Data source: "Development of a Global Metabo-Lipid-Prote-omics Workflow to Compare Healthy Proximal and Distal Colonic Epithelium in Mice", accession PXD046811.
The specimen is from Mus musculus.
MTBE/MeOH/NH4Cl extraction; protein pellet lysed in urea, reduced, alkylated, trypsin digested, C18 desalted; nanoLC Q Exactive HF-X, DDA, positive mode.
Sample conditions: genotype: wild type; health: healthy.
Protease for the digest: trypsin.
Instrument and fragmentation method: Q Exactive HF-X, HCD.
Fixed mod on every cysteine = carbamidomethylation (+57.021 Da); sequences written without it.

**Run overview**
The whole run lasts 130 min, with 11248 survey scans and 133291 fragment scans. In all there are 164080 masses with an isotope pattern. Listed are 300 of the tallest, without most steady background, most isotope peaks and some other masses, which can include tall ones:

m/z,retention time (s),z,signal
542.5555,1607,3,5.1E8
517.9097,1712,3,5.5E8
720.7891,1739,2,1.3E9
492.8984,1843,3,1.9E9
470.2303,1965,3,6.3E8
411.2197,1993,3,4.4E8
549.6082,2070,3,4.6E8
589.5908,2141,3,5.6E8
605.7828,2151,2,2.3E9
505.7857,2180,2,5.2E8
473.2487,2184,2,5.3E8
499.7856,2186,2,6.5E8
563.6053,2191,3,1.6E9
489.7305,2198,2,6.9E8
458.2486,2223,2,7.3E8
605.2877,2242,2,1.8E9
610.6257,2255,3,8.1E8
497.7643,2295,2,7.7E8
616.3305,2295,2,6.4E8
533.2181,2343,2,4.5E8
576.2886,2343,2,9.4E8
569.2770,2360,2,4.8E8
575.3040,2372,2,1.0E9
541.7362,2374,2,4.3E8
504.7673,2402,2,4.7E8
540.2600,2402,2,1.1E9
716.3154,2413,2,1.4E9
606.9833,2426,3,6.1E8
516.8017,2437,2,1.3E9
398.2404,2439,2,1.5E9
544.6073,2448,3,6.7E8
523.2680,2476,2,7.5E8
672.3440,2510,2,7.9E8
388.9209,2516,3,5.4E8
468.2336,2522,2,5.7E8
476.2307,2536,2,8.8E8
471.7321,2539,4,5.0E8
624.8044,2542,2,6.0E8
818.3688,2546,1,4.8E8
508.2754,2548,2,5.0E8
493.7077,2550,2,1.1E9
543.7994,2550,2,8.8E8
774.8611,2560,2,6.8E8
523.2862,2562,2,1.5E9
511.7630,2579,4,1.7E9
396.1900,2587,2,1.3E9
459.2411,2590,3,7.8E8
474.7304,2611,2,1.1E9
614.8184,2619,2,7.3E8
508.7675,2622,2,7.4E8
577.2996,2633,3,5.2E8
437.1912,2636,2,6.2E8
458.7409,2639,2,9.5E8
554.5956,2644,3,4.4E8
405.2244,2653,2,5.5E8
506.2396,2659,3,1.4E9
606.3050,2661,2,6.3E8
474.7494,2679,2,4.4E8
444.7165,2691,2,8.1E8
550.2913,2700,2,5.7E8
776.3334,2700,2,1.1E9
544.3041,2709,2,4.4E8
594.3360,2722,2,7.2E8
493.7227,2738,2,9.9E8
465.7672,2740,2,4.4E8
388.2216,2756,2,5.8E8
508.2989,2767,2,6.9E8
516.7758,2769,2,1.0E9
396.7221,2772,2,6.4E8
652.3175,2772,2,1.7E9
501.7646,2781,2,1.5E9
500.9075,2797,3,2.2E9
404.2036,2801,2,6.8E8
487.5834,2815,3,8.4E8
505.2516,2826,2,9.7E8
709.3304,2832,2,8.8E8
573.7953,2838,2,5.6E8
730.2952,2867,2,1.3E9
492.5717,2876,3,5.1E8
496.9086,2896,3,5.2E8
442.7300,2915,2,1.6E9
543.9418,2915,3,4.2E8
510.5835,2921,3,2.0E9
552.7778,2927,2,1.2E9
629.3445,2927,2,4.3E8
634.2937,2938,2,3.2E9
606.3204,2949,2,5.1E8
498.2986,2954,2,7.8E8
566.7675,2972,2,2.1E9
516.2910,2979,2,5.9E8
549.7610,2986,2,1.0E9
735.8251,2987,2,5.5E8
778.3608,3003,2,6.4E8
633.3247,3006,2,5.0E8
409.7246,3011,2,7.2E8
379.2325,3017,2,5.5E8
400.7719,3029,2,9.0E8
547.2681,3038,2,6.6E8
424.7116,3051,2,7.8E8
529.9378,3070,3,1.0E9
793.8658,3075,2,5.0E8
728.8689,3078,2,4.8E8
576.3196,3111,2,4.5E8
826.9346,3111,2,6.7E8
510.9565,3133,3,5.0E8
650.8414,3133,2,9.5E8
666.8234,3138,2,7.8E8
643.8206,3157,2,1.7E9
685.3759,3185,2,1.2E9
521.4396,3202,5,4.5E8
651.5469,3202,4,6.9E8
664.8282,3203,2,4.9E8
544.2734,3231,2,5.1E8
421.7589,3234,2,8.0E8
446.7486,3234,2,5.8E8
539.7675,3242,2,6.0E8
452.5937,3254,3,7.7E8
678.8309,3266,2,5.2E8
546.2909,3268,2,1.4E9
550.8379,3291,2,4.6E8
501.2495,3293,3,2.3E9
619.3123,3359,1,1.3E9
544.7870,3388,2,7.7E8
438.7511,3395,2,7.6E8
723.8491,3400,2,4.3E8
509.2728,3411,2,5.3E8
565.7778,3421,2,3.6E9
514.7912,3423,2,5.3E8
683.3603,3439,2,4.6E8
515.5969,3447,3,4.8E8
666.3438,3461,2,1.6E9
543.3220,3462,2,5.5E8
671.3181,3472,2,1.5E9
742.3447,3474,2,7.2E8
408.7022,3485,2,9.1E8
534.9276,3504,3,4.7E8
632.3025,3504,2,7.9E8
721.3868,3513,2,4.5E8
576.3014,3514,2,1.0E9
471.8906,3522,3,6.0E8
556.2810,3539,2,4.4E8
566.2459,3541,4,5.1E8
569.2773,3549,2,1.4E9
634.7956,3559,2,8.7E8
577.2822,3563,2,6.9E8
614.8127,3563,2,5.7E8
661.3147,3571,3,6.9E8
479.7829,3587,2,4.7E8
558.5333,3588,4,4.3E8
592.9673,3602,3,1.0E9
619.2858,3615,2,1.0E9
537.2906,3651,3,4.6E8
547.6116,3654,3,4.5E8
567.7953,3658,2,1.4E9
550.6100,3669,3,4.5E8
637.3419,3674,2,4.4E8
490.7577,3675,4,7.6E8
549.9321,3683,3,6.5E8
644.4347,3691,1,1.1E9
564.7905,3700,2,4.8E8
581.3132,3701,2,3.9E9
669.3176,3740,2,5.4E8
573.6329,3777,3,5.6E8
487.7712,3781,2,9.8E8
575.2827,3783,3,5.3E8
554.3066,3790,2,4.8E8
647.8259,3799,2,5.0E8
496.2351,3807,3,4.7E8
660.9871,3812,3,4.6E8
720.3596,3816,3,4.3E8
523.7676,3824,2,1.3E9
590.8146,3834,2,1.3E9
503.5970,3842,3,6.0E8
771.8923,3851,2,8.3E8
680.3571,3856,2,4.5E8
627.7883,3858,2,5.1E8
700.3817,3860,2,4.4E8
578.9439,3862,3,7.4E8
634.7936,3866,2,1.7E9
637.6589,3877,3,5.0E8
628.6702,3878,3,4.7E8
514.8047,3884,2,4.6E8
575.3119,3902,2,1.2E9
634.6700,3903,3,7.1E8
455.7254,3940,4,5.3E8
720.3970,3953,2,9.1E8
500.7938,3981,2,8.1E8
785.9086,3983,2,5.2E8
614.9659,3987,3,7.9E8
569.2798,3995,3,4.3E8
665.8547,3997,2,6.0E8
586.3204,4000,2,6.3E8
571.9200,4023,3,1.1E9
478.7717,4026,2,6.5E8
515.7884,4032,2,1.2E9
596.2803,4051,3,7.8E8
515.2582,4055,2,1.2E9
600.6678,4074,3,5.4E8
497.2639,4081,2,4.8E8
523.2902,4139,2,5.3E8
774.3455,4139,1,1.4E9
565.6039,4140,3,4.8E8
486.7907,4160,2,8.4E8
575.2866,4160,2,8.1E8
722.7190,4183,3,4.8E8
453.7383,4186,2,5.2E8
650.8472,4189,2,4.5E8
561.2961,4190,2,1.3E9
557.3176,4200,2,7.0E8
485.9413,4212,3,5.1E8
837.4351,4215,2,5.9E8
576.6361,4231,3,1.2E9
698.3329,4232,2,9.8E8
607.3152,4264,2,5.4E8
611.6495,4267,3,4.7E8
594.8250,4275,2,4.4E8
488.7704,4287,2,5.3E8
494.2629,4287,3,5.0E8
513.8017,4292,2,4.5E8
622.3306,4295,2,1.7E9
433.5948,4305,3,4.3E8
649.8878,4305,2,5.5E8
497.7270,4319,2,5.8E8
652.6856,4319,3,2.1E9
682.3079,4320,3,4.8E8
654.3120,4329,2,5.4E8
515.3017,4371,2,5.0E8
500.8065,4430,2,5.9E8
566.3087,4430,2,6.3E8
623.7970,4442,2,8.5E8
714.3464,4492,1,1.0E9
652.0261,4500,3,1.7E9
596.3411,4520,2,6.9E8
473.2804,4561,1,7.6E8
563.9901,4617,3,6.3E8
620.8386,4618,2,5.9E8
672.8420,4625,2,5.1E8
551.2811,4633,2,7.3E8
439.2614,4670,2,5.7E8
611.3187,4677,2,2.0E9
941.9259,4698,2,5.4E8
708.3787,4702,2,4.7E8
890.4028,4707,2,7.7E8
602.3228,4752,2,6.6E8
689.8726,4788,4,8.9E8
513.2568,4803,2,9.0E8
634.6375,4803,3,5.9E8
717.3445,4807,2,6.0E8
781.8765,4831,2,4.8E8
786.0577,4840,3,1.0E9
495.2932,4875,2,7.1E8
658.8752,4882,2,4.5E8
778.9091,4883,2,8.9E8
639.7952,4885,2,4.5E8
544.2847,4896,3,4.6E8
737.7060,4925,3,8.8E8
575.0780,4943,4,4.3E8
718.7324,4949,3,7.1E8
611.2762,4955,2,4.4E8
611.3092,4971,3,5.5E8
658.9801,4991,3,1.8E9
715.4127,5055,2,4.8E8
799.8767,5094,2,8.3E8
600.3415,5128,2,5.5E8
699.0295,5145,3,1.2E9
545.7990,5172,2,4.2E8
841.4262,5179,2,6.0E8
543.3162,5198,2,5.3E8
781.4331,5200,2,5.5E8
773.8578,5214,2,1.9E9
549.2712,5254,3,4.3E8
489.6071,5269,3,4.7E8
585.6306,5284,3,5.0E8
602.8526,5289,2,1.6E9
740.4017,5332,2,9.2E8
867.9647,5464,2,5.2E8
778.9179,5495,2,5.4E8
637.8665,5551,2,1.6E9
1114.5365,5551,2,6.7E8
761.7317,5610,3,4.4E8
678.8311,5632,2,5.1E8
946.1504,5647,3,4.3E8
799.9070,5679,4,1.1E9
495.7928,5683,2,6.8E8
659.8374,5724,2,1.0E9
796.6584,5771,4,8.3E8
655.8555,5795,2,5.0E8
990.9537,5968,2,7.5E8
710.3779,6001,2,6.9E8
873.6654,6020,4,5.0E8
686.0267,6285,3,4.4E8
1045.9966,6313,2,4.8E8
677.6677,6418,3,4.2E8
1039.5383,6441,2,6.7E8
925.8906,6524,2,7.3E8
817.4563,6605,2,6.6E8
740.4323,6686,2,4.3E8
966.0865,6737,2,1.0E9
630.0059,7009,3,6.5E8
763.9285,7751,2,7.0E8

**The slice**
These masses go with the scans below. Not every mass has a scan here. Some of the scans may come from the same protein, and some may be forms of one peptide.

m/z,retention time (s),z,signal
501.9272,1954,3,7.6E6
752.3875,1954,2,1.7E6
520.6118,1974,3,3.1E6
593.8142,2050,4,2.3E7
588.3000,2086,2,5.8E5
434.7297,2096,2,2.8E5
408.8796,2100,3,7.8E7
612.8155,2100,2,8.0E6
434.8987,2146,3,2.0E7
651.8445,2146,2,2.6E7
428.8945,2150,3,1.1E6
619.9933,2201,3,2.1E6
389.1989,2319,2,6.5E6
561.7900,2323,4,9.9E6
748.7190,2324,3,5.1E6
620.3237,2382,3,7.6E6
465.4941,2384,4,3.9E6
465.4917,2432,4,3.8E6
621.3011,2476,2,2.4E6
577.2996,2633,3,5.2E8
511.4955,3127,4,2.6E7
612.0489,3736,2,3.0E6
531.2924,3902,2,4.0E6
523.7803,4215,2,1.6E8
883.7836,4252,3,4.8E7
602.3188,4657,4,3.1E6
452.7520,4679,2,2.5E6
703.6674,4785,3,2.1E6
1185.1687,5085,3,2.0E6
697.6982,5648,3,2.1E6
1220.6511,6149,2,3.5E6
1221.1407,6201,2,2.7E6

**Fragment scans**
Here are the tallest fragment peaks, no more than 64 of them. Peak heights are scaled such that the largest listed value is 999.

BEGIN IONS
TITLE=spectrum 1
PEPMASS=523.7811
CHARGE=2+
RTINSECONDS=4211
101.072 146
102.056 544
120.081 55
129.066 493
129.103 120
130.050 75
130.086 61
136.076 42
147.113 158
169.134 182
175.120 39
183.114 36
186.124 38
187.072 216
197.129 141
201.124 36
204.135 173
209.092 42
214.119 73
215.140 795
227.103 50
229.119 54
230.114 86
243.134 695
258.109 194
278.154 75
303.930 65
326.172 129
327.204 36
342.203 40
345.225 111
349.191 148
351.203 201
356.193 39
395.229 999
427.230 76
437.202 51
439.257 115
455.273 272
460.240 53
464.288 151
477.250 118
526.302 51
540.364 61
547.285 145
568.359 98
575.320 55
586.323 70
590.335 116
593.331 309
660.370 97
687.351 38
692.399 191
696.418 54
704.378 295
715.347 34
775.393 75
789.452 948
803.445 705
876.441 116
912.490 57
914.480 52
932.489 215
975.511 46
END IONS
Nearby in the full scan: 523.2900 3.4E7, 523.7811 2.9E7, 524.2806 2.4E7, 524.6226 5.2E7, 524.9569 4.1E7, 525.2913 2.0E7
Ions assigned:
147.113	y(1) +K
204.135	y(2) +G
351.203	y(3) +F
464.288	y(4) +L
593.331	y(5) +E
692.399	y(6) +V
789.452	y(7) +P
395.229	y(7)++
975.511	y(9) +GE
129.066	b(2) +AG
258.109	b(3) +E
129.103	y(1)-H2O
130.086	y(1)-NH3
186.124	y(2)-H2O
575.320	y(5)-H2O
101.072	a(2)
230.114	a(3)
326.172	EPV internal
439.257	PVEL internal
586.323	PVELF internal
102.056	imm E
120.081	imm F
Best hit: AGEPVELFGK
Posterior probability: 99%
Close rivals: -
Protein: Myosin light chain kinase, smooth muscle (Mylk, Q6PDN3)
Looks chimeric with: LEVNLQAMK, 2+, precursor 523.29. Ions: b(2) 243.134, y(2) 278.154, b(3) 342.203, y(3) 349.191, y(4) 477.250, y(5) 590.335, y(6) 704.378, y(7) 803.445, y(8) 932.489

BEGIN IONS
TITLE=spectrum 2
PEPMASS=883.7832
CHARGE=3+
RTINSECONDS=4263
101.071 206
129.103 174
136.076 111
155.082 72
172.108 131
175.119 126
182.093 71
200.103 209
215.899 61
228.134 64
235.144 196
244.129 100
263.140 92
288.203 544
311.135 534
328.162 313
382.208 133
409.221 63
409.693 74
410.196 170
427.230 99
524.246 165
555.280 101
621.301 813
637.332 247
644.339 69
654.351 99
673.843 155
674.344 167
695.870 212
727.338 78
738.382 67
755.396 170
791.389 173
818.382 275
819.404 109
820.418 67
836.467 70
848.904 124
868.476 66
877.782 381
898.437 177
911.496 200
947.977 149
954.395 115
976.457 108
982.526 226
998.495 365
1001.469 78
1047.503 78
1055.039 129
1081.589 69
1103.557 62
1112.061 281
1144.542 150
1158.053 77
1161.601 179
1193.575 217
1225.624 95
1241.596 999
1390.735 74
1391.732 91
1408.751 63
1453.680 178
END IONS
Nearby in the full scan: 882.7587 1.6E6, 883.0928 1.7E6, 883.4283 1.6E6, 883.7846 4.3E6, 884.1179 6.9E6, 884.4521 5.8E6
Ions assigned:
175.119	y(1) +R
288.203	y(2) +I
818.382	y(7)
409.693	y(7)++
976.457	y(9) +GT
524.246	y(10)++ +A
1144.542	y(11) +P
1241.596	y(12) +P
621.301	y(12)++
1453.680	y(14) +PD
727.338	y(14)++
791.389	y(15)++ +K
848.904	y(16)++ +D
898.437	y(17)++ +V
947.977	y(18)++ +V
998.495	y(19)++ +T
1055.039	y(20)++ +L
1112.061	y(21)++ +N
1161.601	y(22)++ +V
1225.624	y(23)++ +Q
200.103	b(2) +QA
328.162	b(3) +Q
427.230	b(4) +V
1408.751	b(13)
182.093	b(2)-H2O
311.135	b(3)-NH3
409.221	b(4)-H2O
637.332	b(6)-NH3
738.382	b(7)-NH3
836.467	b(8)-H2O
1390.735	b(13)-H2O
1391.732	b(13)-NH3
695.870	b(13)-H2O++
101.071	a(1)
172.108	a(2)
877.782	precursor-H2O+++
228.134	QV internal
244.129	DK internal
Best hit: QAQVNLTVVDKPDPPAGTPCASDIR
Posterior probability: 99%
Close rivals: -
Protein: Myosin light chain kinase, smooth muscle (Mylk, Q6PDN3)

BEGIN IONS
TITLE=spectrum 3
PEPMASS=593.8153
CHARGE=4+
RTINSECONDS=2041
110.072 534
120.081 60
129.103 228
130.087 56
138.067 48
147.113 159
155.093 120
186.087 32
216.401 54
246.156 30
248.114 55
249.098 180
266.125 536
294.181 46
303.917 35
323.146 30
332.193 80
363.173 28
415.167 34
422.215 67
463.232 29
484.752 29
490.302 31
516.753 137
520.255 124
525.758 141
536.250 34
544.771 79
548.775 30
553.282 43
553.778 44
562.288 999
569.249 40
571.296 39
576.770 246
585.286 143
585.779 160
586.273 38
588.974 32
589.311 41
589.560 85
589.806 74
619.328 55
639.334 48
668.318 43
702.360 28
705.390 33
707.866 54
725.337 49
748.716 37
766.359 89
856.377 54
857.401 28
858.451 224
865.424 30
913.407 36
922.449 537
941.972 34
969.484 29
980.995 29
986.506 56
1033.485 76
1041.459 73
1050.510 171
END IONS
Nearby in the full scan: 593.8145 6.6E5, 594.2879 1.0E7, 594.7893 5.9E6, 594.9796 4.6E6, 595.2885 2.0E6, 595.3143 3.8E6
Ions assigned:
147.113	y(1) +K
294.181	y(2) +F
490.302	y(4) +PV
705.390	y(7) +GSA
748.716	y(22)+++
941.972	b(19)++
129.103	y(1)-H2O
130.087	y(1)-NH3
516.753	y(10)-NH3++
589.311	precursor-H2O++++
589.560	precursor-NH3++++
120.081	imm F
589.806	precursor-NH3++++ 13C
Best hit: KGQVGATGNEKRPESQGSAPVFK
Posterior probability: 60%
Close rivals: none of these [40%]
Protein: Myosin light chain kinase, smooth muscle (Mylk, Q6PDN3), if the peptide is right

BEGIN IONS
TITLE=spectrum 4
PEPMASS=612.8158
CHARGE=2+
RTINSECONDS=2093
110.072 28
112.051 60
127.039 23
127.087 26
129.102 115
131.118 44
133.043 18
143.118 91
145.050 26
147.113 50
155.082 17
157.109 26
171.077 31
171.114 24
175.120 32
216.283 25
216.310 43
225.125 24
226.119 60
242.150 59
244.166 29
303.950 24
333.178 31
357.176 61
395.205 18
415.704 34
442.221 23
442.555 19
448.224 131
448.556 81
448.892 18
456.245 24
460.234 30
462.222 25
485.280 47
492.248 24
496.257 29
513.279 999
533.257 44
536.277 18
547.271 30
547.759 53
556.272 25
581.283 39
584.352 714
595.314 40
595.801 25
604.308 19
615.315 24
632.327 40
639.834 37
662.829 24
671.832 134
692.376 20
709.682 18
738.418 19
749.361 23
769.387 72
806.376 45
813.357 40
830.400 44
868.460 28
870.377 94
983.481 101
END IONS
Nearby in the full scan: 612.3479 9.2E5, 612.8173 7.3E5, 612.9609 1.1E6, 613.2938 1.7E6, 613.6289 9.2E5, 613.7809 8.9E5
Ions assigned:
147.113	y(1) +K
333.178	y(3) +GE
462.222	y(4) +E
533.257	y(5) +A
632.327	y(6) +V
769.387	y(7) +H
868.460	y(8) +V
983.481	y(9) +D
492.248	y(9)++
556.272	y(10)++ +Q
242.150	b(2) +LQ
357.176	b(3) +D
456.245	b(4) +V
692.376	b(6) +HV
129.102	y(1)-H2O
547.271	y(10)-H2O++
547.759	y(10)-NH3++
225.125	b(2)-NH3
604.308	precursor-NH3++
110.072	imm H
Best hit: LQDVHVAEGEK
Posterior probability: 99%
Close rivals: -
Protein: Myosin light chain kinase, smooth muscle (Mylk, Q6PDN3)

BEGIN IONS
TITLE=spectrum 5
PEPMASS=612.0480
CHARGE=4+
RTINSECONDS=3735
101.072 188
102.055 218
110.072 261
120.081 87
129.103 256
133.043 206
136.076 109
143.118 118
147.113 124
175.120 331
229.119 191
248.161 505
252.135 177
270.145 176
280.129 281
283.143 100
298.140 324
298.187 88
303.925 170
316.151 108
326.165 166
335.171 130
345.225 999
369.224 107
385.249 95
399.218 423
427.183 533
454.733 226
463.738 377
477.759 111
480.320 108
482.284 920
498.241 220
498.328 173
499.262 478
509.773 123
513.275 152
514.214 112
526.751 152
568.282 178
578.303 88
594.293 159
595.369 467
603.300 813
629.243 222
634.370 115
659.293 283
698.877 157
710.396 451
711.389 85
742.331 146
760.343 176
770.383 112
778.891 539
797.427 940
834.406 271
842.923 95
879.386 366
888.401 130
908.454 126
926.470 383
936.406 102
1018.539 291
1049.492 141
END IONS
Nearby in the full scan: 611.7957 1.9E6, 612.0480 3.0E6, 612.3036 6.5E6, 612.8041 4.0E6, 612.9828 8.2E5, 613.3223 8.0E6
Ions assigned:
147.113	y(1) +K
248.161	y(2) +T
1018.539	y(8)
509.773	y(8)++
578.303	y(9)++ +H
698.877	y(11)++ +LQ
778.891	y(12)++ +C
842.923	y(13)++ +Q
499.262	b(4)
659.293	b(5) +C
760.343	b(6) +T
888.401	b(7) +Q
129.103	y(1)-H2O
770.383	y(12)-NH3++
834.406	y(13)-NH3++
742.331	b(6)-H2O
101.072	imm Q
110.072	imm H
133.043	imm C(cam)
Best hit: NRLDCTQCLQHPWLMKDTK picked at isotope +1
Posterior probability: 99%
Close rivals: -
Protein: Myosin light chain kinase, smooth muscle (Mylk, Q6PDN3)

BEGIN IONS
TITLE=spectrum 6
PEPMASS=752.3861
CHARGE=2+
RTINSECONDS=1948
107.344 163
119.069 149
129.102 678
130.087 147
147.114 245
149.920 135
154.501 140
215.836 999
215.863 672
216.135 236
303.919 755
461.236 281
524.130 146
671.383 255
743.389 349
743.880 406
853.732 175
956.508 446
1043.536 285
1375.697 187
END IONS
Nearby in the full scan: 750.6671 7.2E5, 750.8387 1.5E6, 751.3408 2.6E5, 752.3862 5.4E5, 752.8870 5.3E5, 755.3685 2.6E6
Ions assigned:
147.114	y(1) +K
671.383	y(6)
956.508	y(9) +PTS
1375.697	y(14)
216.135	b(2) +KS
461.236	b(5) +STG
1043.536	b(11)
129.102	y(1)-H2O
130.087	y(1)-NH3
743.389	precursor-H2O++
743.880	precursor-NH3++
Best hit: KSSTGSPTSPINAEK
Posterior probability: 99%
Close rivals: -
Protein: Myosin light chain kinase, smooth muscle (Mylk, Q6PDN3)

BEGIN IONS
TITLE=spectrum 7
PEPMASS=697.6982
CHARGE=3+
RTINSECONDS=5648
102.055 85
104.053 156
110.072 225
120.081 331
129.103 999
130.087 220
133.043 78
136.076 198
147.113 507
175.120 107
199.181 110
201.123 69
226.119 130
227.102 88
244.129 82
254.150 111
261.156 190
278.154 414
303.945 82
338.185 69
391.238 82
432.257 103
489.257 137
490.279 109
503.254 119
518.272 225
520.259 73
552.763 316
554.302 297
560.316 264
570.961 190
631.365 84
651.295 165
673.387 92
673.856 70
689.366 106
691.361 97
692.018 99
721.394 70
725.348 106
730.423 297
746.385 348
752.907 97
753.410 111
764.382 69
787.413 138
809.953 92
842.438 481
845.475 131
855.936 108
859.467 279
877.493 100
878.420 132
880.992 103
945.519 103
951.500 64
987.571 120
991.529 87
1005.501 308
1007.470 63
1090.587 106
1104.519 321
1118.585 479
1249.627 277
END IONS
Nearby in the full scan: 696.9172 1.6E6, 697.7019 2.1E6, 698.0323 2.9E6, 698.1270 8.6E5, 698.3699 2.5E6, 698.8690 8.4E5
Ions assigned:
147.113	y(1) +K
261.156	y(2) +N
520.259	y(4) +CV
651.295	y(5) +M
764.382	y(6) +I
878.420	y(7) +N
1007.470	y(8) +E
1104.519	y(9) +P
552.763	y(9)++
787.413	y(13)++
855.936	y(14)++ +H
518.272	b(5)
631.365	b(6) +L
746.385	b(7) +D
859.467	b(8) +L
987.571	b(9) +K
129.103	y(1)-H2O
130.087	y(1)-NH3
244.129	y(2)-NH3
842.438	b(8)-NH3
254.150	a(3)
490.279	a(5)
692.018	precursor-NH3+++
102.055	imm E
104.053	imm M
110.072	imm H
133.043	imm C(cam)
Best hit: (-17.03)-QGIVHLDLKPENIMCVNK
Posterior probability: 99%
Close rivals: -
Protein: Myosin light chain kinase, smooth muscle (Mylk, Q6PDN3)

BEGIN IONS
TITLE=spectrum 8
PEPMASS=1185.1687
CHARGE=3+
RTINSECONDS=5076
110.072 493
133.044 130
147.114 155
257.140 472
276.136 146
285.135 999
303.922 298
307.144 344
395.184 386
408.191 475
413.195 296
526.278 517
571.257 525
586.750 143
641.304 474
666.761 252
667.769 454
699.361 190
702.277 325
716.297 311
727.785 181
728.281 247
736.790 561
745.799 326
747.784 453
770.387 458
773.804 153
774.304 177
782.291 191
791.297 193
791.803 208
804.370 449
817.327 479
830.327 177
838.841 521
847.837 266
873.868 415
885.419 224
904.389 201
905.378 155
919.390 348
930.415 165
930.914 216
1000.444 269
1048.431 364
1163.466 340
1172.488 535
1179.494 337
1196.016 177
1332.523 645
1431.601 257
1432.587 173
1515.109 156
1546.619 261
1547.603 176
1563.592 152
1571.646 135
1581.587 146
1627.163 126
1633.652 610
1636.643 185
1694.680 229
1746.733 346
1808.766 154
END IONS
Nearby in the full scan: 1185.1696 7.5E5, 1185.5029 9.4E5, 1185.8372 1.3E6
Ions assigned:
147.114	y(1) +K
307.144	y(2) +C
408.191	y(3) +T
571.257	y(4) +Y
770.387	y(6) +AK
885.419	y(7) +D
1000.444	y(8) +D
1172.488	y(10) +GD
586.750	y(10)++
1332.523	y(11) +C
666.761	y(11)++
1431.601	y(12) +V
716.297	y(12)++
1546.619	y(13) +D
773.804	y(13)++
1633.652	y(14) +S
817.327	y(14)++
1746.733	y(15) +I
873.868	y(15)++
930.415	y(16)++ +I
1196.016	y(21)++
285.135	b(2) +HF
413.195	b(3) +Q
526.278	b(4) +I
641.304	b(5) +D
804.370	b(6) +Y
919.390	b(7) +D
1048.431	b(8) +E
1163.466	b(9) +D
667.769	b(11)++ +GN
747.784	b(12)++ +C
1581.587	b(13) +S
791.297	b(13)++
1694.680	b(14) +L
847.837	b(14)++
904.389	b(15)++ +I
395.184	b(3)-H2O
1563.592	b(13)-H2O
782.291	b(13)-H2O++
838.841	b(14)-H2O++
257.140	a(2)
1179.494	precursor-NH3+++
276.136	FQ internal
110.072	imm H
133.044	imm C(cam)
774.304	y(13)++ 13C
791.803	b(13)++ 13C
930.914	y(16)++ 13C
Best hit: HFQIDYDEDGNCSLIISDVCGDDDAKYTCK
Posterior probability: 99%
Close rivals: -
Protein: Myosin light chain kinase, smooth muscle (Mylk, Q6PDN3)

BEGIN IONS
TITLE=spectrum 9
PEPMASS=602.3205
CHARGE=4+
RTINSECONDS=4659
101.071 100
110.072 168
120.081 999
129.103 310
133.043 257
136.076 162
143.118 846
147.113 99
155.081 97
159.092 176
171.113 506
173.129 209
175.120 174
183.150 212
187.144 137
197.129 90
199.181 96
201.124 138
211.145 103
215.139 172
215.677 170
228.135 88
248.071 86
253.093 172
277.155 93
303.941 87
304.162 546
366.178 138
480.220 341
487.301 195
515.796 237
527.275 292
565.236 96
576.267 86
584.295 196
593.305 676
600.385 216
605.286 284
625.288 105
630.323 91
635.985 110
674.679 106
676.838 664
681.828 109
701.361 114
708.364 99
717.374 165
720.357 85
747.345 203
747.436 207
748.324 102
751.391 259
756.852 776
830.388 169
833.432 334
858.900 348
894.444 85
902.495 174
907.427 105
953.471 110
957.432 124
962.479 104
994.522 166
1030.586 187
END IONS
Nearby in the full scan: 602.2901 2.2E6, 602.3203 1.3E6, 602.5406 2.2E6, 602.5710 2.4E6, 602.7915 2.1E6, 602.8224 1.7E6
Ions assigned:
175.120	y(1) +R
487.301	y(4) +SKP
600.385	y(5) +I
1030.586	y(8) +PWF
515.796	y(8)++
833.432	y(14)++
674.679	y(17)+++ +VQE
708.364	y(18)+++ +T
171.113	b(2) +AV
953.471	y(16)-NH3++
143.118	a(2)
101.071	imm Q
110.072	imm H
120.081	imm F
159.092	imm W
Best hit: AVLTVQEPHDGTQPWFISKPR
Posterior probability: 90%
Close rivals: -
Protein: Myosin light chain kinase, smooth muscle (Mylk, Q6PDN3)
Looks chimeric with: DHINLPGFCGQNPLRGPNDER, 4+, precursor 602.29. Ions: b(2) 253.093, y(2) 304.162, b(3) 366.178, b(4) 480.220, b(5) 593.305, b(8) 894.444

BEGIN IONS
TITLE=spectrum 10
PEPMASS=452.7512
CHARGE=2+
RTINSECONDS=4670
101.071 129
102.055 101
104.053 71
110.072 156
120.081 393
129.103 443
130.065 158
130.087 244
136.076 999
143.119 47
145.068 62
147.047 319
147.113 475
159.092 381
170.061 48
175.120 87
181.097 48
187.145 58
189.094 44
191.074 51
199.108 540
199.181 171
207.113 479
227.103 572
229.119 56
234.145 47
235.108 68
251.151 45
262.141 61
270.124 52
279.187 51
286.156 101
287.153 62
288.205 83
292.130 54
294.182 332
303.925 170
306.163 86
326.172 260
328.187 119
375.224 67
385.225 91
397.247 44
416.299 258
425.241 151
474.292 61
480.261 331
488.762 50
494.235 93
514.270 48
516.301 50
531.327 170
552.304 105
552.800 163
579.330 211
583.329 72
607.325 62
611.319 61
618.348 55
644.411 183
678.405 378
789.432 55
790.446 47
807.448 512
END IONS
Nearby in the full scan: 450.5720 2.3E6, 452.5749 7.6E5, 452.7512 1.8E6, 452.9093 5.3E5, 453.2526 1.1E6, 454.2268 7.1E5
Ions assigned:
147.113	y(1) +K
294.182	y(2) +F
480.261	y(3) +W
579.330	y(4) +V
678.405	y(5) +V
807.448	y(6) +E
227.103	b(2) +PE
326.172	b(3) +V
425.241	b(4) +V
611.319	b(5) +W
129.103	y(1)-H2O
130.087	y(1)-NH3
789.432	y(6)-H2O
199.108	a(2)
397.247	a(4)
583.329	a(5)
229.119	EV internal
286.156	VW internal
328.187	EVV internal
385.225	VVW internal
514.270	EVVW internal
102.055	imm E
120.081	imm F
159.092	imm W
Best hit: PEVVWFK
Posterior probability: 99%
Close rivals: -
Protein: Myosin light chain kinase, smooth muscle (Mylk, Q6PDN3)

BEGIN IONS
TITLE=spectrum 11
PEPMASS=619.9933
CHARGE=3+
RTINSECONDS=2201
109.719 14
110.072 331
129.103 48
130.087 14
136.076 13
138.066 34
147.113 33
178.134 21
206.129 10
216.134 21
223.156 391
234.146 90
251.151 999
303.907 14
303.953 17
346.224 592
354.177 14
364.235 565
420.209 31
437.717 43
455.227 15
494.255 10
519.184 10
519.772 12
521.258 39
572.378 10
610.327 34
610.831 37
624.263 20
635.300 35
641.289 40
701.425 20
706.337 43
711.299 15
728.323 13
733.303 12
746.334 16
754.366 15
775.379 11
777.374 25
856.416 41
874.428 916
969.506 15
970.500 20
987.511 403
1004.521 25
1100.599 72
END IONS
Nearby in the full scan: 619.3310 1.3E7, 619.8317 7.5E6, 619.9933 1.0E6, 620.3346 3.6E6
Ions assigned:
147.113	y(1) +K
572.378	y(5)
701.425	y(6) +E
129.103	b(2)++ +KK
130.087	y(1)-NH3
754.366	b(7)-NH3
635.300	b(13)-NH3++
Best hit: KKSPSENGGNSAEVLNVK
Posterior probability: 60%
Close rivals: none of these [40%]
Protein: Myosin light chain kinase, smooth muscle (Mylk, Q6PDN3), if the peptide is right
Looks chimeric with: HLIPAANTGESK, 2+, precursor 619.33. Ions: y(2) 234.146, b(2) 251.151, b(3) 364.235, y(4) 420.209, y(5) 521.258, y(7) 706.337, y(8) 777.374, y(9) 874.428, y(10) 987.511, b(10) 1004.521, y(11) 1100.599

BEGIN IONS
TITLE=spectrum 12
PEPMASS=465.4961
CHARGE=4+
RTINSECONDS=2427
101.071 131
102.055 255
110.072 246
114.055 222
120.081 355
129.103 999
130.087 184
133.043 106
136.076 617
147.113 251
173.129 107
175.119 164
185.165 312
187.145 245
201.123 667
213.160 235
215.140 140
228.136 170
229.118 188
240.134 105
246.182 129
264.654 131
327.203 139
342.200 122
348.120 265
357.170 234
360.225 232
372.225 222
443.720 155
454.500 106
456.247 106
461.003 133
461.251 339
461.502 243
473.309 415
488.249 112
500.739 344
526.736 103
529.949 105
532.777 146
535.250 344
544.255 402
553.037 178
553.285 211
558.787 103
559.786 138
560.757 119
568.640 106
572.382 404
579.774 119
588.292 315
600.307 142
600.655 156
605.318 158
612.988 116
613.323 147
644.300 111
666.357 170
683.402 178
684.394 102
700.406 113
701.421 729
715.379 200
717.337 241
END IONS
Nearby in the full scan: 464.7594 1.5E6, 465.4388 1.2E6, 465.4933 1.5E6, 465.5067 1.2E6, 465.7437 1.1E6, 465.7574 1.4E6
Ions assigned:
147.113	y(1) +K
246.182	y(2) +V
360.225	y(3) +N
473.309	y(4) +L
572.382	y(5) +V
701.421	y(6) +E
129.103	b(2)++ +KK
443.720	b(9)++
500.739	b(10)++ +N
544.255	b(11)++ +S
579.774	b(12)++ +A
644.300	b(13)++ +E
130.087	y(1)-NH3
684.394	y(6)-NH3
327.203	b(3)-NH3
535.250	b(11)-H2O++
342.200	EVL internal
456.247	EVLN internal
102.055	imm E
Best hit: KKSPSEN(+0.98)GGNSAEVLNVK
Posterior probability: 85%
Close rivals: none of these [15%]
Protein: Myosin light chain kinase, smooth muscle (Mylk, Q6PDN3)

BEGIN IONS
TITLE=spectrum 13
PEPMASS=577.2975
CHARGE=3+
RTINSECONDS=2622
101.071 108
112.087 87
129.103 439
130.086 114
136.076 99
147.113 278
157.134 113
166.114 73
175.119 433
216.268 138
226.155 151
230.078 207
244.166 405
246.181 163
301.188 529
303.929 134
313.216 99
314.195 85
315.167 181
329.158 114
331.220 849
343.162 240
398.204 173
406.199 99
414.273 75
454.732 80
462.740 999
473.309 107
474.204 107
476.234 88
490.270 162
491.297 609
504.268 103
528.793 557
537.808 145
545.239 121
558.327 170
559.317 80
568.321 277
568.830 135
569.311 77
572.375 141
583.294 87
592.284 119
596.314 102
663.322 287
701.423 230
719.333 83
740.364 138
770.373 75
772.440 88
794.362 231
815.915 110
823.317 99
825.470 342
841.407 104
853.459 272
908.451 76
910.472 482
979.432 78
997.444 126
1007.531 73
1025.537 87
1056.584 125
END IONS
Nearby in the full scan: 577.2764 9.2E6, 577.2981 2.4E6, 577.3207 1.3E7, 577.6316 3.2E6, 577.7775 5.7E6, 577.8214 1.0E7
Against scan 12, the neutral mass is about 129.08 Da lighter. Recurring here: scan 12's y(1), y(2), y(4), y(5) and y(6).
Ions assigned:
147.113	y(1) +K
246.181	y(2) +V
473.309	y(4) +LN
572.375	y(5) +V
701.423	y(6) +E
129.103	y(1)-H2O
130.086	y(1)-NH3
Best hit: KSPSENGGNSAEVLNVK
Posterior probability: 90%
Close rivals: -
Protein: Myosin light chain kinase, smooth muscle (Mylk, Q6PDN3)
Looks chimeric with: GDRGPIGSIGPK, 2+, precursor 577.32. Ions: y(2) 244.166, y(3) 301.188, b(3) 329.158, y(4) 414.273, y(6) 558.327, b(6) 596.314, b(9) 853.459, b(10) 910.472, b(11) 1007.531

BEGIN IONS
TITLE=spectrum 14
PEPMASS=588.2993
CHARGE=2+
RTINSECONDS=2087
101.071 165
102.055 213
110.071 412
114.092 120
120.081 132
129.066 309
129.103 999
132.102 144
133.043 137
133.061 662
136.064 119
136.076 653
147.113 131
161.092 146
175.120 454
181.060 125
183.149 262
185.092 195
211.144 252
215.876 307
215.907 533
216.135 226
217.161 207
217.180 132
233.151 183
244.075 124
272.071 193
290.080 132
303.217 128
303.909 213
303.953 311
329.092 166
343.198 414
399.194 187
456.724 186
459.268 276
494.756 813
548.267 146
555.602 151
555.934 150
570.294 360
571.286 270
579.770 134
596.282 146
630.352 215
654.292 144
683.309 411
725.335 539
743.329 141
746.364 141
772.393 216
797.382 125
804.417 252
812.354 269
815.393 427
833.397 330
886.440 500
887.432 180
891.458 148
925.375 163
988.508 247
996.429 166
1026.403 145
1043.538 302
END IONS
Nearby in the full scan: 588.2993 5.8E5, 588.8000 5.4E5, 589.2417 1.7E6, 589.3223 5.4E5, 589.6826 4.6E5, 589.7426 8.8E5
Ions assigned:
133.061	y(1) +N
343.198	y(3) +PI
772.393	y(8)
216.135	b(2) +KS
548.267	b(6)
746.364	b(8) +PT
833.397	b(9) +S
1043.538	b(11) +PI
815.393	b(9)-H2O
456.724	b(10)-H2O++
Best hit: KSSTGSPTSPIN
Posterior probability: 99%
Close rivals: -
Protein: Myosin light chain kinase, smooth muscle (Mylk, Q6PDN3)

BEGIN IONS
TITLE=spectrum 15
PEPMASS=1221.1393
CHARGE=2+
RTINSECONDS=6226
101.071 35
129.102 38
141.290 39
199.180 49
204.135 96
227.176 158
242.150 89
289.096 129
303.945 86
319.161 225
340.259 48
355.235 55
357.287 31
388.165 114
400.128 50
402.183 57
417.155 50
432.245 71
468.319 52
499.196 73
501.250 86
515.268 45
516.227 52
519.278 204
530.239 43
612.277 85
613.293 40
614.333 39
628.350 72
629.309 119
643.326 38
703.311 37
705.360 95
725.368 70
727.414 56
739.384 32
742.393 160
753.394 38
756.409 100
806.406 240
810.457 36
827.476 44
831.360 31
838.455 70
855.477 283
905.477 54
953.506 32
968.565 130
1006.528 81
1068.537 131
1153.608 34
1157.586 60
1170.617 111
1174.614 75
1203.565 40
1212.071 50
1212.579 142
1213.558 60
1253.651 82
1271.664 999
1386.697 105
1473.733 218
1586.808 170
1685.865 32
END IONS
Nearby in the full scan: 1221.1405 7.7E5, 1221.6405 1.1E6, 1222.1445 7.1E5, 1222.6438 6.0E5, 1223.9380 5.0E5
Ions assigned:
204.135	y(2) +GK
319.161	y(3) +N(+0.98)
432.245	y(4) +L
519.278	y(5) +S
705.360	y(6) +W
806.406	y(7) +T
905.477	y(8) +V
1006.528	y(9) +T
1174.614	y(11) +PA
1271.664	y(12) +P
1386.697	y(13) +D
1473.733	y(14) +S
1586.808	y(15) +I
1685.865	y(16) +V
227.176	b(2) +LL
340.259	b(3) +L
468.319	b(4) +Q
628.350	b(5) +C
756.409	b(6) +Q
855.477	b(7) +V
968.565	b(8) +I
1170.617	b(10) +SD
129.102	y(1)-H2O
1157.586	y(11)-NH3
1253.651	y(12)-H2O
739.384	b(6)-NH3
838.455	b(7)-NH3
199.180	a(2)
242.150	LQ internal
289.096	QC internal
355.235	LLQ internal
388.165	CQV internal
402.183	LQC internal
417.155	QCQ internal
501.250	CQVI internal
515.268	LLQC internal
516.227	QCQV internal
530.239	LQCQ internal
101.071	imm Q
Best hit: LLLQCQVISDPPATVTWSLN(+0.98)GK
Posterior probability: 99%
Close rivals: -
Protein: Myosin light chain kinase, smooth muscle (Mylk, Q6PDN3)

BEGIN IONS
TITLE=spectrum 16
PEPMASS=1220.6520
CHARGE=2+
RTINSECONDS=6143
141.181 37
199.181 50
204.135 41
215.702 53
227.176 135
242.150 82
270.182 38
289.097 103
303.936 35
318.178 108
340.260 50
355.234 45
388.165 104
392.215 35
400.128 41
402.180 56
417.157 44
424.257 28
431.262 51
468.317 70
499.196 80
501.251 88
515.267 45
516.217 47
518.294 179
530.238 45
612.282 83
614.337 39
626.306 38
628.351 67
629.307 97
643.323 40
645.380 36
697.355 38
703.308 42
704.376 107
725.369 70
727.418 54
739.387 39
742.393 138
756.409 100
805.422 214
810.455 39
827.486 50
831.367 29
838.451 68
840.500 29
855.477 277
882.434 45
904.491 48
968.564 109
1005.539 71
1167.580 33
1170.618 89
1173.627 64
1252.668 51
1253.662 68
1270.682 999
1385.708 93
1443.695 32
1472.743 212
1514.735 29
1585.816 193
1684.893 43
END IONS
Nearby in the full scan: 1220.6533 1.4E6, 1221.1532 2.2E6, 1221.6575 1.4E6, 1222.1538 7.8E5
Against scan 15, the neutral mass is about 0.97 Da lighter. Recurring here: that scan's b(3), b(4), b(5), b(6), b(7), b(8), b(10) and y(2). Shifted by that mass: scan 15's y(3) to 318.178, y(4) to 431.262, y(5) to 518.294, y(6) to 704.376, y(7) to 805.422.
Ions assigned:
204.135	y(2) +GK
318.178	y(3) +N
431.262	y(4) +L
518.294	y(5) +S
704.376	y(6) +W
805.422	y(7) +T
904.491	y(8) +V
1005.539	y(9) +T
1173.627	y(11) +PA
1270.682	y(12) +P
1385.708	y(13) +D
1472.743	y(14) +S
1585.816	y(15) +I
1684.893	y(16) +V
227.176	b(2) +LL
340.260	b(3) +L
468.317	b(4) +Q
628.351	b(5) +C
756.409	b(6) +Q
855.477	b(7) +V
968.564	b(8) +I
1170.618	b(10) +SD
1252.668	y(12)-H2O
1253.662	y(12)-NH3
739.387	b(6)-NH3
838.451	b(7)-NH3
199.181	a(2)
827.486	a(7)
242.150	LQ internal
289.097	QC internal
355.234	LLQ internal
388.165	CQV internal
402.180	LQC internal
417.157	QCQ internal
501.251	CQVI internal
515.267	LLQC internal
530.238	LQCQ internal
Best hit: LLLQCQVISDPPATVTWSLNGK
Posterior probability: 99%
Close rivals: -
Protein: Myosin light chain kinase, smooth muscle (Mylk, Q6PDN3)

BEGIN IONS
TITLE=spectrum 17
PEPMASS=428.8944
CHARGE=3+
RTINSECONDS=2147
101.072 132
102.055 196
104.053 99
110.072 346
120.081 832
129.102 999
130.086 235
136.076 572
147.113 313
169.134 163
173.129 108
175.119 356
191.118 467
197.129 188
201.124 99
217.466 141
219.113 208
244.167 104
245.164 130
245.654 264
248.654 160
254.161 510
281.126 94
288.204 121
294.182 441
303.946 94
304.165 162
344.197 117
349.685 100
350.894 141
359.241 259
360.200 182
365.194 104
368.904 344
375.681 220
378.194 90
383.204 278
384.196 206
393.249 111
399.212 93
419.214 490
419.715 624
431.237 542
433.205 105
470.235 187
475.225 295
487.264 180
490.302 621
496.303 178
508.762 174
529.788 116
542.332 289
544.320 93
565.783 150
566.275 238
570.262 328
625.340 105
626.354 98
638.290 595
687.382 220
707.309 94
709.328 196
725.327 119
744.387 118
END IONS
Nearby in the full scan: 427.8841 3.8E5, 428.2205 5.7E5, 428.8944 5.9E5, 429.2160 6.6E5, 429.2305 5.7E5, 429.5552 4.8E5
Ions assigned:
147.113	y(1) +K
294.182	y(2) +F
393.249	y(3) +V
197.129	y(3)++
490.302	y(4) +P
245.654	y(4)++
687.382	y(7) +GS(-18.01)A
344.197	y(7)++
254.161	b(2) +RP
383.204	b(3) +E
470.235	b(4) +S
129.102	y(1)-H2O
130.086	y(1)-NH3
365.194	b(3)-H2O
638.290	b(6)-NH3
707.309	b(7)-NH3
101.072	imm Q
102.055	imm E
120.081	imm F
Best hit: RPESQGS(-18.01)APVFK
Posterior probability: 90%
Close rivals: -
Protein: Myosin light chain kinase, smooth muscle (Mylk, Q6PDN3)

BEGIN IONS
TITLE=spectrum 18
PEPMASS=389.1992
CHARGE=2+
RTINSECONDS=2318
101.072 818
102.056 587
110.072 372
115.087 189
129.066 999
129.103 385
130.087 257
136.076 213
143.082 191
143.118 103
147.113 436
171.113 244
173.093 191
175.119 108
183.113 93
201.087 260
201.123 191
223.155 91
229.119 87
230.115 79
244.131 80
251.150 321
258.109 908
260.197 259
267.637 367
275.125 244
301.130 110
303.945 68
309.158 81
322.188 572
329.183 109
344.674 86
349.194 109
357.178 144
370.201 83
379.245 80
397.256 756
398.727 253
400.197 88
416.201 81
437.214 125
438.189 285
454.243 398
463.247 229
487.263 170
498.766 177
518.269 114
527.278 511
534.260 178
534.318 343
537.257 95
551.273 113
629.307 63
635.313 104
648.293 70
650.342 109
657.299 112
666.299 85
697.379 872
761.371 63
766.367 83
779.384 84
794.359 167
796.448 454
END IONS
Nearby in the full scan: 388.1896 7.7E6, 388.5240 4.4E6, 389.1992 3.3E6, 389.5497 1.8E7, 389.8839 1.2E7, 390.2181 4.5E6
Ions assigned:
175.119	y(1) +R
322.188	y(2) +F
437.214	y(3) +D
534.260	y(4) +P
267.637	y(4)++
635.313	y(5) +T
143.082	b(2) +AA
244.131	b(3) +T
309.158	y(5)-H2O++
344.674	y(6)-H2O++
115.087	a(2)
Best hit: AATPDFR
Posterior probability: 90%
Close rivals: -
Protein: Myosin light chain kinase, smooth muscle (Mylk, Q6PDN3)
Looks chimeric with: IGAEVYHHLK, 3+, precursor 389.55. Ions: y(1) 147.113, b(2) 171.113, y(2) 260.197, y(3) 397.256, y(4) 534.318, y(5) 697.379, y(6) 796.448

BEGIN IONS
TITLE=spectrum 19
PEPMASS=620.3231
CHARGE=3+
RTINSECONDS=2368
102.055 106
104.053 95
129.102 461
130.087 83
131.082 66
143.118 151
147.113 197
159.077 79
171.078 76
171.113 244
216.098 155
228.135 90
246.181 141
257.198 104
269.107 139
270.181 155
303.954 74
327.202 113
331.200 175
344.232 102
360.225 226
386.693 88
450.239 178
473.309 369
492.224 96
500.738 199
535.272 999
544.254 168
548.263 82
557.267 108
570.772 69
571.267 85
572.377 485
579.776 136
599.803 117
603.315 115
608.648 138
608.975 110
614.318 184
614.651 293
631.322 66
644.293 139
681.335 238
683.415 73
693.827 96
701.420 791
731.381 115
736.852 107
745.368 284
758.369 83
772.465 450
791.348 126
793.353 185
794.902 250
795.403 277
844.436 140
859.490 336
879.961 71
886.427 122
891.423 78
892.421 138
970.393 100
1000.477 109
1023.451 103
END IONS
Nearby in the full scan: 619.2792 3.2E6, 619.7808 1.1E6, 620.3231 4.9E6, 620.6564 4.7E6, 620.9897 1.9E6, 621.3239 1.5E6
Same neutral mass as scan 12, in a different charge state. Shared peaks include that scan's b(12)++, b(13)++, y(1), y(2), y(3), y(4), y(5) and y(6).
Ions assigned:
147.113	y(1) +K
246.181	y(2) +V
360.225	y(3) +N
473.309	y(4) +L
572.377	y(5) +V
701.420	y(6) +E
772.465	y(7) +A
859.490	y(8) +S
758.369	y(15)++
257.198	b(2) +KK
129.102	b(2)++
344.232	b(3) +S
386.693	b(7)++
886.427	b(9) +GG
1000.477	b(10) +N
500.738	b(10)++
544.254	b(11)++ +S
579.776	b(12)++ +A
644.293	b(13)++ +E
693.827	b(14)++ +V
130.087	y(1)-NH3
683.415	y(6)-H2O
327.202	b(3)-NH3
492.224	b(10)-NH3++
570.772	b(12)-H2O++
614.318	precursor-H2O+++
614.651	precursor-NH3+++
131.082	SA-CO internal
159.077	SA internal
228.135	LN internal
102.055	imm E
Best hit: KKSPSEN(+0.98)GGNSAEVLNVK
Posterior probability: 95%
Close rivals: -
Protein: Myosin light chain kinase, smooth muscle (Mylk, Q6PDN3)

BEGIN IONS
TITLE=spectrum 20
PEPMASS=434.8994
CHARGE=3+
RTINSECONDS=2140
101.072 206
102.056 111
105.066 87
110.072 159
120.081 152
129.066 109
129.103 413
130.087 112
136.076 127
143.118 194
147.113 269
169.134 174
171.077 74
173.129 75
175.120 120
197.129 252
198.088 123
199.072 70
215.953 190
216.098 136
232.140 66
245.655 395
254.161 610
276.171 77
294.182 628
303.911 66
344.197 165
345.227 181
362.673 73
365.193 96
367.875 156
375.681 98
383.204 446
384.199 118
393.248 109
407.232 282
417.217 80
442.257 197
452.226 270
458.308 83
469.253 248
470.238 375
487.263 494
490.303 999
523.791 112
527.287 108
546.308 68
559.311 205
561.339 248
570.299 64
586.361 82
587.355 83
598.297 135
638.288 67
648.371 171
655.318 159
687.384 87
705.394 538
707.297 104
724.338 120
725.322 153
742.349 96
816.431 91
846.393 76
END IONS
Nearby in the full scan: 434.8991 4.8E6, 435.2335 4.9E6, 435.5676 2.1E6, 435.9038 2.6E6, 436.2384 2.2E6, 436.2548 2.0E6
Compared with scan 17, the neutral mass is about 18.02 Da heavier. Recurring here: that scan's b(3), b(4), y(1), y(2), y(3), y(3)++, y(4) and y(4)++. Shifted by that mass: that scan's y(7) to 705.394.
Ions assigned:
147.113	y(1) +K
294.182	y(2) +F
393.248	y(3) +V
197.129	y(3)++
490.303	y(4) +P
245.655	y(4)++
561.339	y(5) +A
648.371	y(6) +S
705.394	y(7) +G
254.161	b(2) +RP
383.204	b(3) +E
470.238	b(4) +S
598.297	b(5) +Q
655.318	b(6) +G
742.349	b(7) +S
129.103	y(1)-H2O
130.087	y(1)-NH3
276.171	y(2)-H2O
687.384	y(7)-H2O
344.197	y(7)-H2O++
816.431	y(8)-NH3
365.193	b(3)-H2O
452.226	b(4)-H2O
638.288	b(6)-NH3
724.338	b(7)-H2O
725.322	b(7)-NH3
362.673	b(7)-H2O++
570.299	a(5)
198.088	SQ-H2O internal
216.098	SQ internal
101.072	imm Q
102.056	imm E
120.081	imm F
Best hit: RPESQGSAPVFK
Posterior probability: 99%
Close rivals: -
Protein: Myosin light chain kinase, smooth muscle (Mylk, Q6PDN3)

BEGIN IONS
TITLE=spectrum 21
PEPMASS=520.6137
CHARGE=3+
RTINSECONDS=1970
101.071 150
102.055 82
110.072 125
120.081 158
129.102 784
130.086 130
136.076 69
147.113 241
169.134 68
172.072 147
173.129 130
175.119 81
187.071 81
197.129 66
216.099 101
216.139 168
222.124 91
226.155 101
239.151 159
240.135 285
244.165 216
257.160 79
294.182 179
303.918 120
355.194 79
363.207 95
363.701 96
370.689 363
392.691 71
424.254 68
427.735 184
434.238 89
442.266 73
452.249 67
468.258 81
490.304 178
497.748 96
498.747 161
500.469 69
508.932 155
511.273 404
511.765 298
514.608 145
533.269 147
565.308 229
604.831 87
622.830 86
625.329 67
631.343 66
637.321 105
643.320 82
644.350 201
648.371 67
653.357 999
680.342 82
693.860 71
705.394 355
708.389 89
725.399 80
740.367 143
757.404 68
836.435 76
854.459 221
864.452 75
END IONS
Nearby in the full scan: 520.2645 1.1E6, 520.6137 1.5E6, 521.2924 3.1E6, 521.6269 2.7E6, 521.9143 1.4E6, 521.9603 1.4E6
Against scan 20, this peptide measures about 257.14 Da heavier. Recurring here: that scan's y(1), y(2), y(3)++, y(4), y(6) and y(7).
Ions assigned:
147.113	y(1) +K
294.182	y(2) +F
197.129	y(3)++ +V
490.304	y(4) +P
648.371	y(6) +SA
705.394	y(7) +G
129.102	y(1)-H2O
130.086	y(1)-NH3
631.343	y(6)-NH3
240.135	b(2)-H2O
102.055	a(1)
514.608	precursor-H2O+++
216.099	GSA internal
101.071	imm Q
120.081	imm F
Best hit: EKRPESQGSAPVFK
Posterior probability: 90%
Close rivals: -
Protein: Myosin light chain kinase, smooth muscle (Mylk, Q6PDN3)

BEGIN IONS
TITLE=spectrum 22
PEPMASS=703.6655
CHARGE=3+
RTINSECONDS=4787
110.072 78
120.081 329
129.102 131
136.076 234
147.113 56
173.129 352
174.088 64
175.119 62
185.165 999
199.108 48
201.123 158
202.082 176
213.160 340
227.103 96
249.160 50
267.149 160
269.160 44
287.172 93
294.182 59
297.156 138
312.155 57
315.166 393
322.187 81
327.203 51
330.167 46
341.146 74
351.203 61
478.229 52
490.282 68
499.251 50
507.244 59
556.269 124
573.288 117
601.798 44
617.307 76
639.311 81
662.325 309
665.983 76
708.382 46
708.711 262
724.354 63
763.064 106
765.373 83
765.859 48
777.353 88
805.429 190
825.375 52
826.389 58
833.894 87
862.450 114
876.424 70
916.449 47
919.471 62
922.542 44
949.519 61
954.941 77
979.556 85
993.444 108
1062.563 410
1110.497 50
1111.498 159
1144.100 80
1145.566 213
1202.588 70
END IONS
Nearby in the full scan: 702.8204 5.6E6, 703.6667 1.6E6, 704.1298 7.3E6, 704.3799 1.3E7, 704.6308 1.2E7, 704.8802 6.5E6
Ions assigned:
175.119	y(1) +R
322.187	y(2) +F
993.444	y(8)
954.941	y(16)++
201.123	b(2) +TV
173.129	a(2)
120.081	imm F
Best hit: TVSEDDLKDIPAEQMDFR
Posterior probability: 60%
Close rivals: none of these [40%]
Protein: Myosin light chain kinase, smooth muscle (Mylk, Q6PDN3), if the peptide is right

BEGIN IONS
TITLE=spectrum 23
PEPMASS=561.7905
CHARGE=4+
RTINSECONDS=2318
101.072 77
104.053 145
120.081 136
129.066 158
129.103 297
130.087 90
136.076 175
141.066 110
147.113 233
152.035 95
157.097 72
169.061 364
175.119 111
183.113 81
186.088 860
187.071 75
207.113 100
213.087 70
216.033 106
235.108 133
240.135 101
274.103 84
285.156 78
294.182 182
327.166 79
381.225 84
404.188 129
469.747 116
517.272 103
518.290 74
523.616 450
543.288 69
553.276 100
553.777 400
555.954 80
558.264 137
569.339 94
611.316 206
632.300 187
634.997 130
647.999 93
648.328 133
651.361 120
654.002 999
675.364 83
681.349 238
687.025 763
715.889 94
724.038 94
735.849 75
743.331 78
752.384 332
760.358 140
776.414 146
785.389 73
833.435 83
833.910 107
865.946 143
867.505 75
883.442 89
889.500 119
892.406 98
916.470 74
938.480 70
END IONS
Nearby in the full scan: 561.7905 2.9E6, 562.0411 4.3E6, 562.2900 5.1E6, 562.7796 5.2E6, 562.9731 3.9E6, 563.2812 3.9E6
Ions assigned:
147.113	y(1) +K
294.182	y(2) +F
715.889	y(13)++
865.946	y(16)++ +GNE
916.470	y(17)++ +T
611.316	y(17)+++
634.997	y(18)+++ +A
654.002	y(19)+++ +G
687.025	y(20)+++ +V
186.088	b(2) +GQ
285.156	b(3) +V
129.103	y(1)-H2O
130.087	y(1)-NH3
169.061	b(2)-NH3
553.276	b(7)-H2O
129.066	GA internal
157.097	VG internal
101.072	imm Q
120.081	imm F
Best hit: GQVGATGNEKRPESQGSAPVFK
Posterior probability: 90%
Close rivals: -
Protein: Myosin light chain kinase, smooth muscle (Mylk, Q6PDN3)
Looks chimeric with: ADSVAWNPHK, 2+, precursor 562.78. Ions: b(2) 187.071, b(3) 274.103, y(3) 381.225, y(5) 681.349, y(6) 752.384, y(8) 938.480

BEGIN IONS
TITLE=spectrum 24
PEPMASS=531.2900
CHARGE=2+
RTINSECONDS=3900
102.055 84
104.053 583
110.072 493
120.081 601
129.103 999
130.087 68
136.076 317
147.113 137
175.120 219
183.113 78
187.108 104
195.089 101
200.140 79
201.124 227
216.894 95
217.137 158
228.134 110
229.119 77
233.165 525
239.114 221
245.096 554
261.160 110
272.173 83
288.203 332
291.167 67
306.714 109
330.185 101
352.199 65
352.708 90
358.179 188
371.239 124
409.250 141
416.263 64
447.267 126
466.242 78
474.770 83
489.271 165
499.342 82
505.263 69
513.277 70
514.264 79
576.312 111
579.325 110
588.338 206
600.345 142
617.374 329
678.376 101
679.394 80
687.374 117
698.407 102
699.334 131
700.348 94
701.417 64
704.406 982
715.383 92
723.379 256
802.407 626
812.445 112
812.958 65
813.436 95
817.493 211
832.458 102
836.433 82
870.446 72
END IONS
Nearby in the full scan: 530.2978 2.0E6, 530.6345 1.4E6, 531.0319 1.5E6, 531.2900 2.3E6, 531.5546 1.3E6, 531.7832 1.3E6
Ions assigned:
147.113	y(1) +K
447.267	y(4) +SGR
617.374	y(6) +GL
704.406	y(7) +S
352.708	y(7)++
817.493	y(8) +I
409.250	y(8)++
474.770	y(9)++ +M
245.096	b(2) +(+42.01)-AM
358.179	b(3) +I
129.103	y(1)-H2O
130.087	y(1)-NH3
600.345	y(6)-NH3
687.374	y(7)-NH3
330.185	a(3)
104.053	imm M
Best hit: (+42.01)-AMISGLSGRK
Posterior probability: 90%
Close rivals: -
Protein: Myosin light chain kinase, smooth muscle (Mylk, Q6PDN3)

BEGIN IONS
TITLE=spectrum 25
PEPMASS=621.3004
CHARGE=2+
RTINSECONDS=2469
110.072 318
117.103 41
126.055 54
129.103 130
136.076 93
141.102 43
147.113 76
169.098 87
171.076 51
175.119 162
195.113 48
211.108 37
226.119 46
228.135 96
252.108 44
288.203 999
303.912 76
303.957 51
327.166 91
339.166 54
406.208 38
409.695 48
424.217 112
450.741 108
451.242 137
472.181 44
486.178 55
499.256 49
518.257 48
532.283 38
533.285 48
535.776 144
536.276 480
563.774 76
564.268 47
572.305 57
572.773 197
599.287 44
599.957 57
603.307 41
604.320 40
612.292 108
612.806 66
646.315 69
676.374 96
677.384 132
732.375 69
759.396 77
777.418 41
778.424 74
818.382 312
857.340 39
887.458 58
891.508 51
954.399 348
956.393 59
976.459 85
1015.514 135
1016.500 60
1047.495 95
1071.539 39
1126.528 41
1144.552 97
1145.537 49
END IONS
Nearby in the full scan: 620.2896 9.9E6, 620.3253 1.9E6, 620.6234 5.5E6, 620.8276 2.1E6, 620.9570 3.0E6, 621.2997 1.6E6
Relative to scan 2, the neutral mass is about 1407.74 Da lighter. Shared peaks include scan 2's y(1), y(2), y(7), y(7)++, y(9) and y(11).
Ions assigned:
175.119	y(1) +R
288.203	y(2) +I
818.382	y(7)
409.695	y(7)++
976.459	y(9) +GT
1047.495	y(10) +A
1144.552	y(11) +P
572.773	y(11)++
195.113	b(2) +PP
424.217	b(5) +AGT
954.399	b(10)
1126.528	y(11)-H2O
563.774	y(11)-H2O++
564.268	y(11)-NH3++
406.208	b(5)-H2O
612.292	precursor-H2O++
141.102	PA-CO internal
169.098	PA internal
226.119	PAG internal
327.166	PAGT internal
Best hit: PPAGTPCASDIR
Posterior probability: 99%
Close rivals: -
Protein: Myosin light chain kinase, smooth muscle (Mylk, Q6PDN3)

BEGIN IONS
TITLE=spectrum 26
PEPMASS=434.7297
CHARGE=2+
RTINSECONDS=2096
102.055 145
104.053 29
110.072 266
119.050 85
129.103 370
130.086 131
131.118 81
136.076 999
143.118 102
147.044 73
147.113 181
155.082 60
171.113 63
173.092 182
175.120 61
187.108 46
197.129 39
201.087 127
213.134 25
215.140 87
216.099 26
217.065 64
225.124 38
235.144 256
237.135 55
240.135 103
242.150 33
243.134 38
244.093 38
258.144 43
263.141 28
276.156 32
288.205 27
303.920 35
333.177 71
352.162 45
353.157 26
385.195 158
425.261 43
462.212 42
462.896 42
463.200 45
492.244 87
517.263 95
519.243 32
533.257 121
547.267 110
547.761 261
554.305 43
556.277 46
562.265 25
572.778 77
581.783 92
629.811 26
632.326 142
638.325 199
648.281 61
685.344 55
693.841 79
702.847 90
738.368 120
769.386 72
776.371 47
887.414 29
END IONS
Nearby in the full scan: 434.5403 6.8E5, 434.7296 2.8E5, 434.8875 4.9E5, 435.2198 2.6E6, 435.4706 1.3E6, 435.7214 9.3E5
Relative to scan 4, the neutral mass is about 356.17 Da lighter. Recurring here: scan 4's y(1), y(3), y(5), y(6) and y(7).
Ions assigned:
147.113	y(1) +K
276.156	y(2) +E
333.177	y(3) +G
533.257	y(5) +AE
632.326	y(6) +V
769.386	y(7) +H
385.195	y(7)++
237.135	b(2) +VH
129.103	y(1)-H2O
130.086	y(1)-NH3
258.144	y(2)-H2O
102.055	imm E
110.072	imm H
Best hit: VHVAEGEK
Posterior probability: 99%
Close rivals: -
Protein: Myosin light chain kinase, smooth muscle (Mylk, Q6PDN3)

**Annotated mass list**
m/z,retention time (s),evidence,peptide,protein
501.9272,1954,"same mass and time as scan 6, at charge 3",KSSTGSPTSPINAEK,Mylk
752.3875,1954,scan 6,KSSTGSPTSPINAEK,Mylk
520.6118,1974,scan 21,EKRPESQGSAPVFK,Mylk
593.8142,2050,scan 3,KGQVGATGNEKRPESQGSAPVFK (uncertain),"Mylk, if the peptide is right"
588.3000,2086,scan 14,KSSTGSPTSPIN,Mylk
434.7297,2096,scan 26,VHVAEGEK,Mylk
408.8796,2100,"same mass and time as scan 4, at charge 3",LQDVHVAEGEK,Mylk
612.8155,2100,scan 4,LQDVHVAEGEK,Mylk
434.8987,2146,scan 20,RPESQGSAPVFK,Mylk
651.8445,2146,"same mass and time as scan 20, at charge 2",RPESQGSAPVFK,Mylk
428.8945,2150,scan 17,RPESQGS(-18.01)APVFK,Mylk
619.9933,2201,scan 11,KKSPSENGGNSAEVLNVK (uncertain),"Mylk, if the peptide is right"
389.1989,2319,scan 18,AATPDFR,Mylk
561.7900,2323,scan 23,GQVGATGNEKRPESQGSAPVFK,Mylk
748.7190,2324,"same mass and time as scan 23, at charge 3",GQVGATGNEKRPESQGSAPVFK,Mylk
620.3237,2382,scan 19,KKSPSEN(+0.98)GGNSAEVLNVK,Mylk
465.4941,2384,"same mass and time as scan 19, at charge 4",KKSPSEN(+0.98)GGNSAEVLNVK,Mylk
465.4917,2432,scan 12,KKSPSEN(+0.98)GGNSAEVLNVK,Mylk
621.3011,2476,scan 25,PPAGTPCASDIR,Mylk
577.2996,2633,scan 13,KSPSENGGNSAEVLNVK,Mylk
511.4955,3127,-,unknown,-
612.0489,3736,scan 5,NRLDCTQCLQHPWLMKDTK picked at isotope +1,Mylk
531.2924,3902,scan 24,(+42.01)-AMISGLSGRK,Mylk
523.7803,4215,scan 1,AGEPVELFGK,Mylk
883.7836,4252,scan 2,QAQVNLTVVDKPDPPAGTPCASDIR,Mylk
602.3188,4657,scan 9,AVLTVQEPHDGTQPWFISKPR,Mylk
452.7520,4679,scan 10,PEVVWFK,Mylk
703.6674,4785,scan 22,TVSEDDLKDIPAEQMDFR (uncertain),"Mylk, if the peptide is right"
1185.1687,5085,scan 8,HFQIDYDEDGNCSLIISDVCGDDDAKYTCK,Mylk
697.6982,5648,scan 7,(-17.03)-QGIVHLDLKPENIMCVNK,Mylk
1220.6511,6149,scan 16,LLLQCQVISDPPATVTWSLNGK,Mylk
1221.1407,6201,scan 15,LLLQCQVISDPPATVTWSLN(+0.98)GK,Mylk

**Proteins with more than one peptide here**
- Scans 1, 2, 4, 5, 6, 7, 8, 9, 10, 12, 13, 14, 15, 16, 17, 18, 19, 20, 21, 23, 24, 25 and 26: 20 peptides of Myosin light chain kinase, smooth muscle (Mylk, Q6PDN3). These scans cover residues 696-716, 963-969, 976-993, 1102-1123, 1126-1158, 1273-1282, 1342-1366, 1601-1618, 1728-1746, 1784-1807, 1860-1866 and 1876-1905 of its 1941 residues. Scans 3, 11 and 22 may belong here too.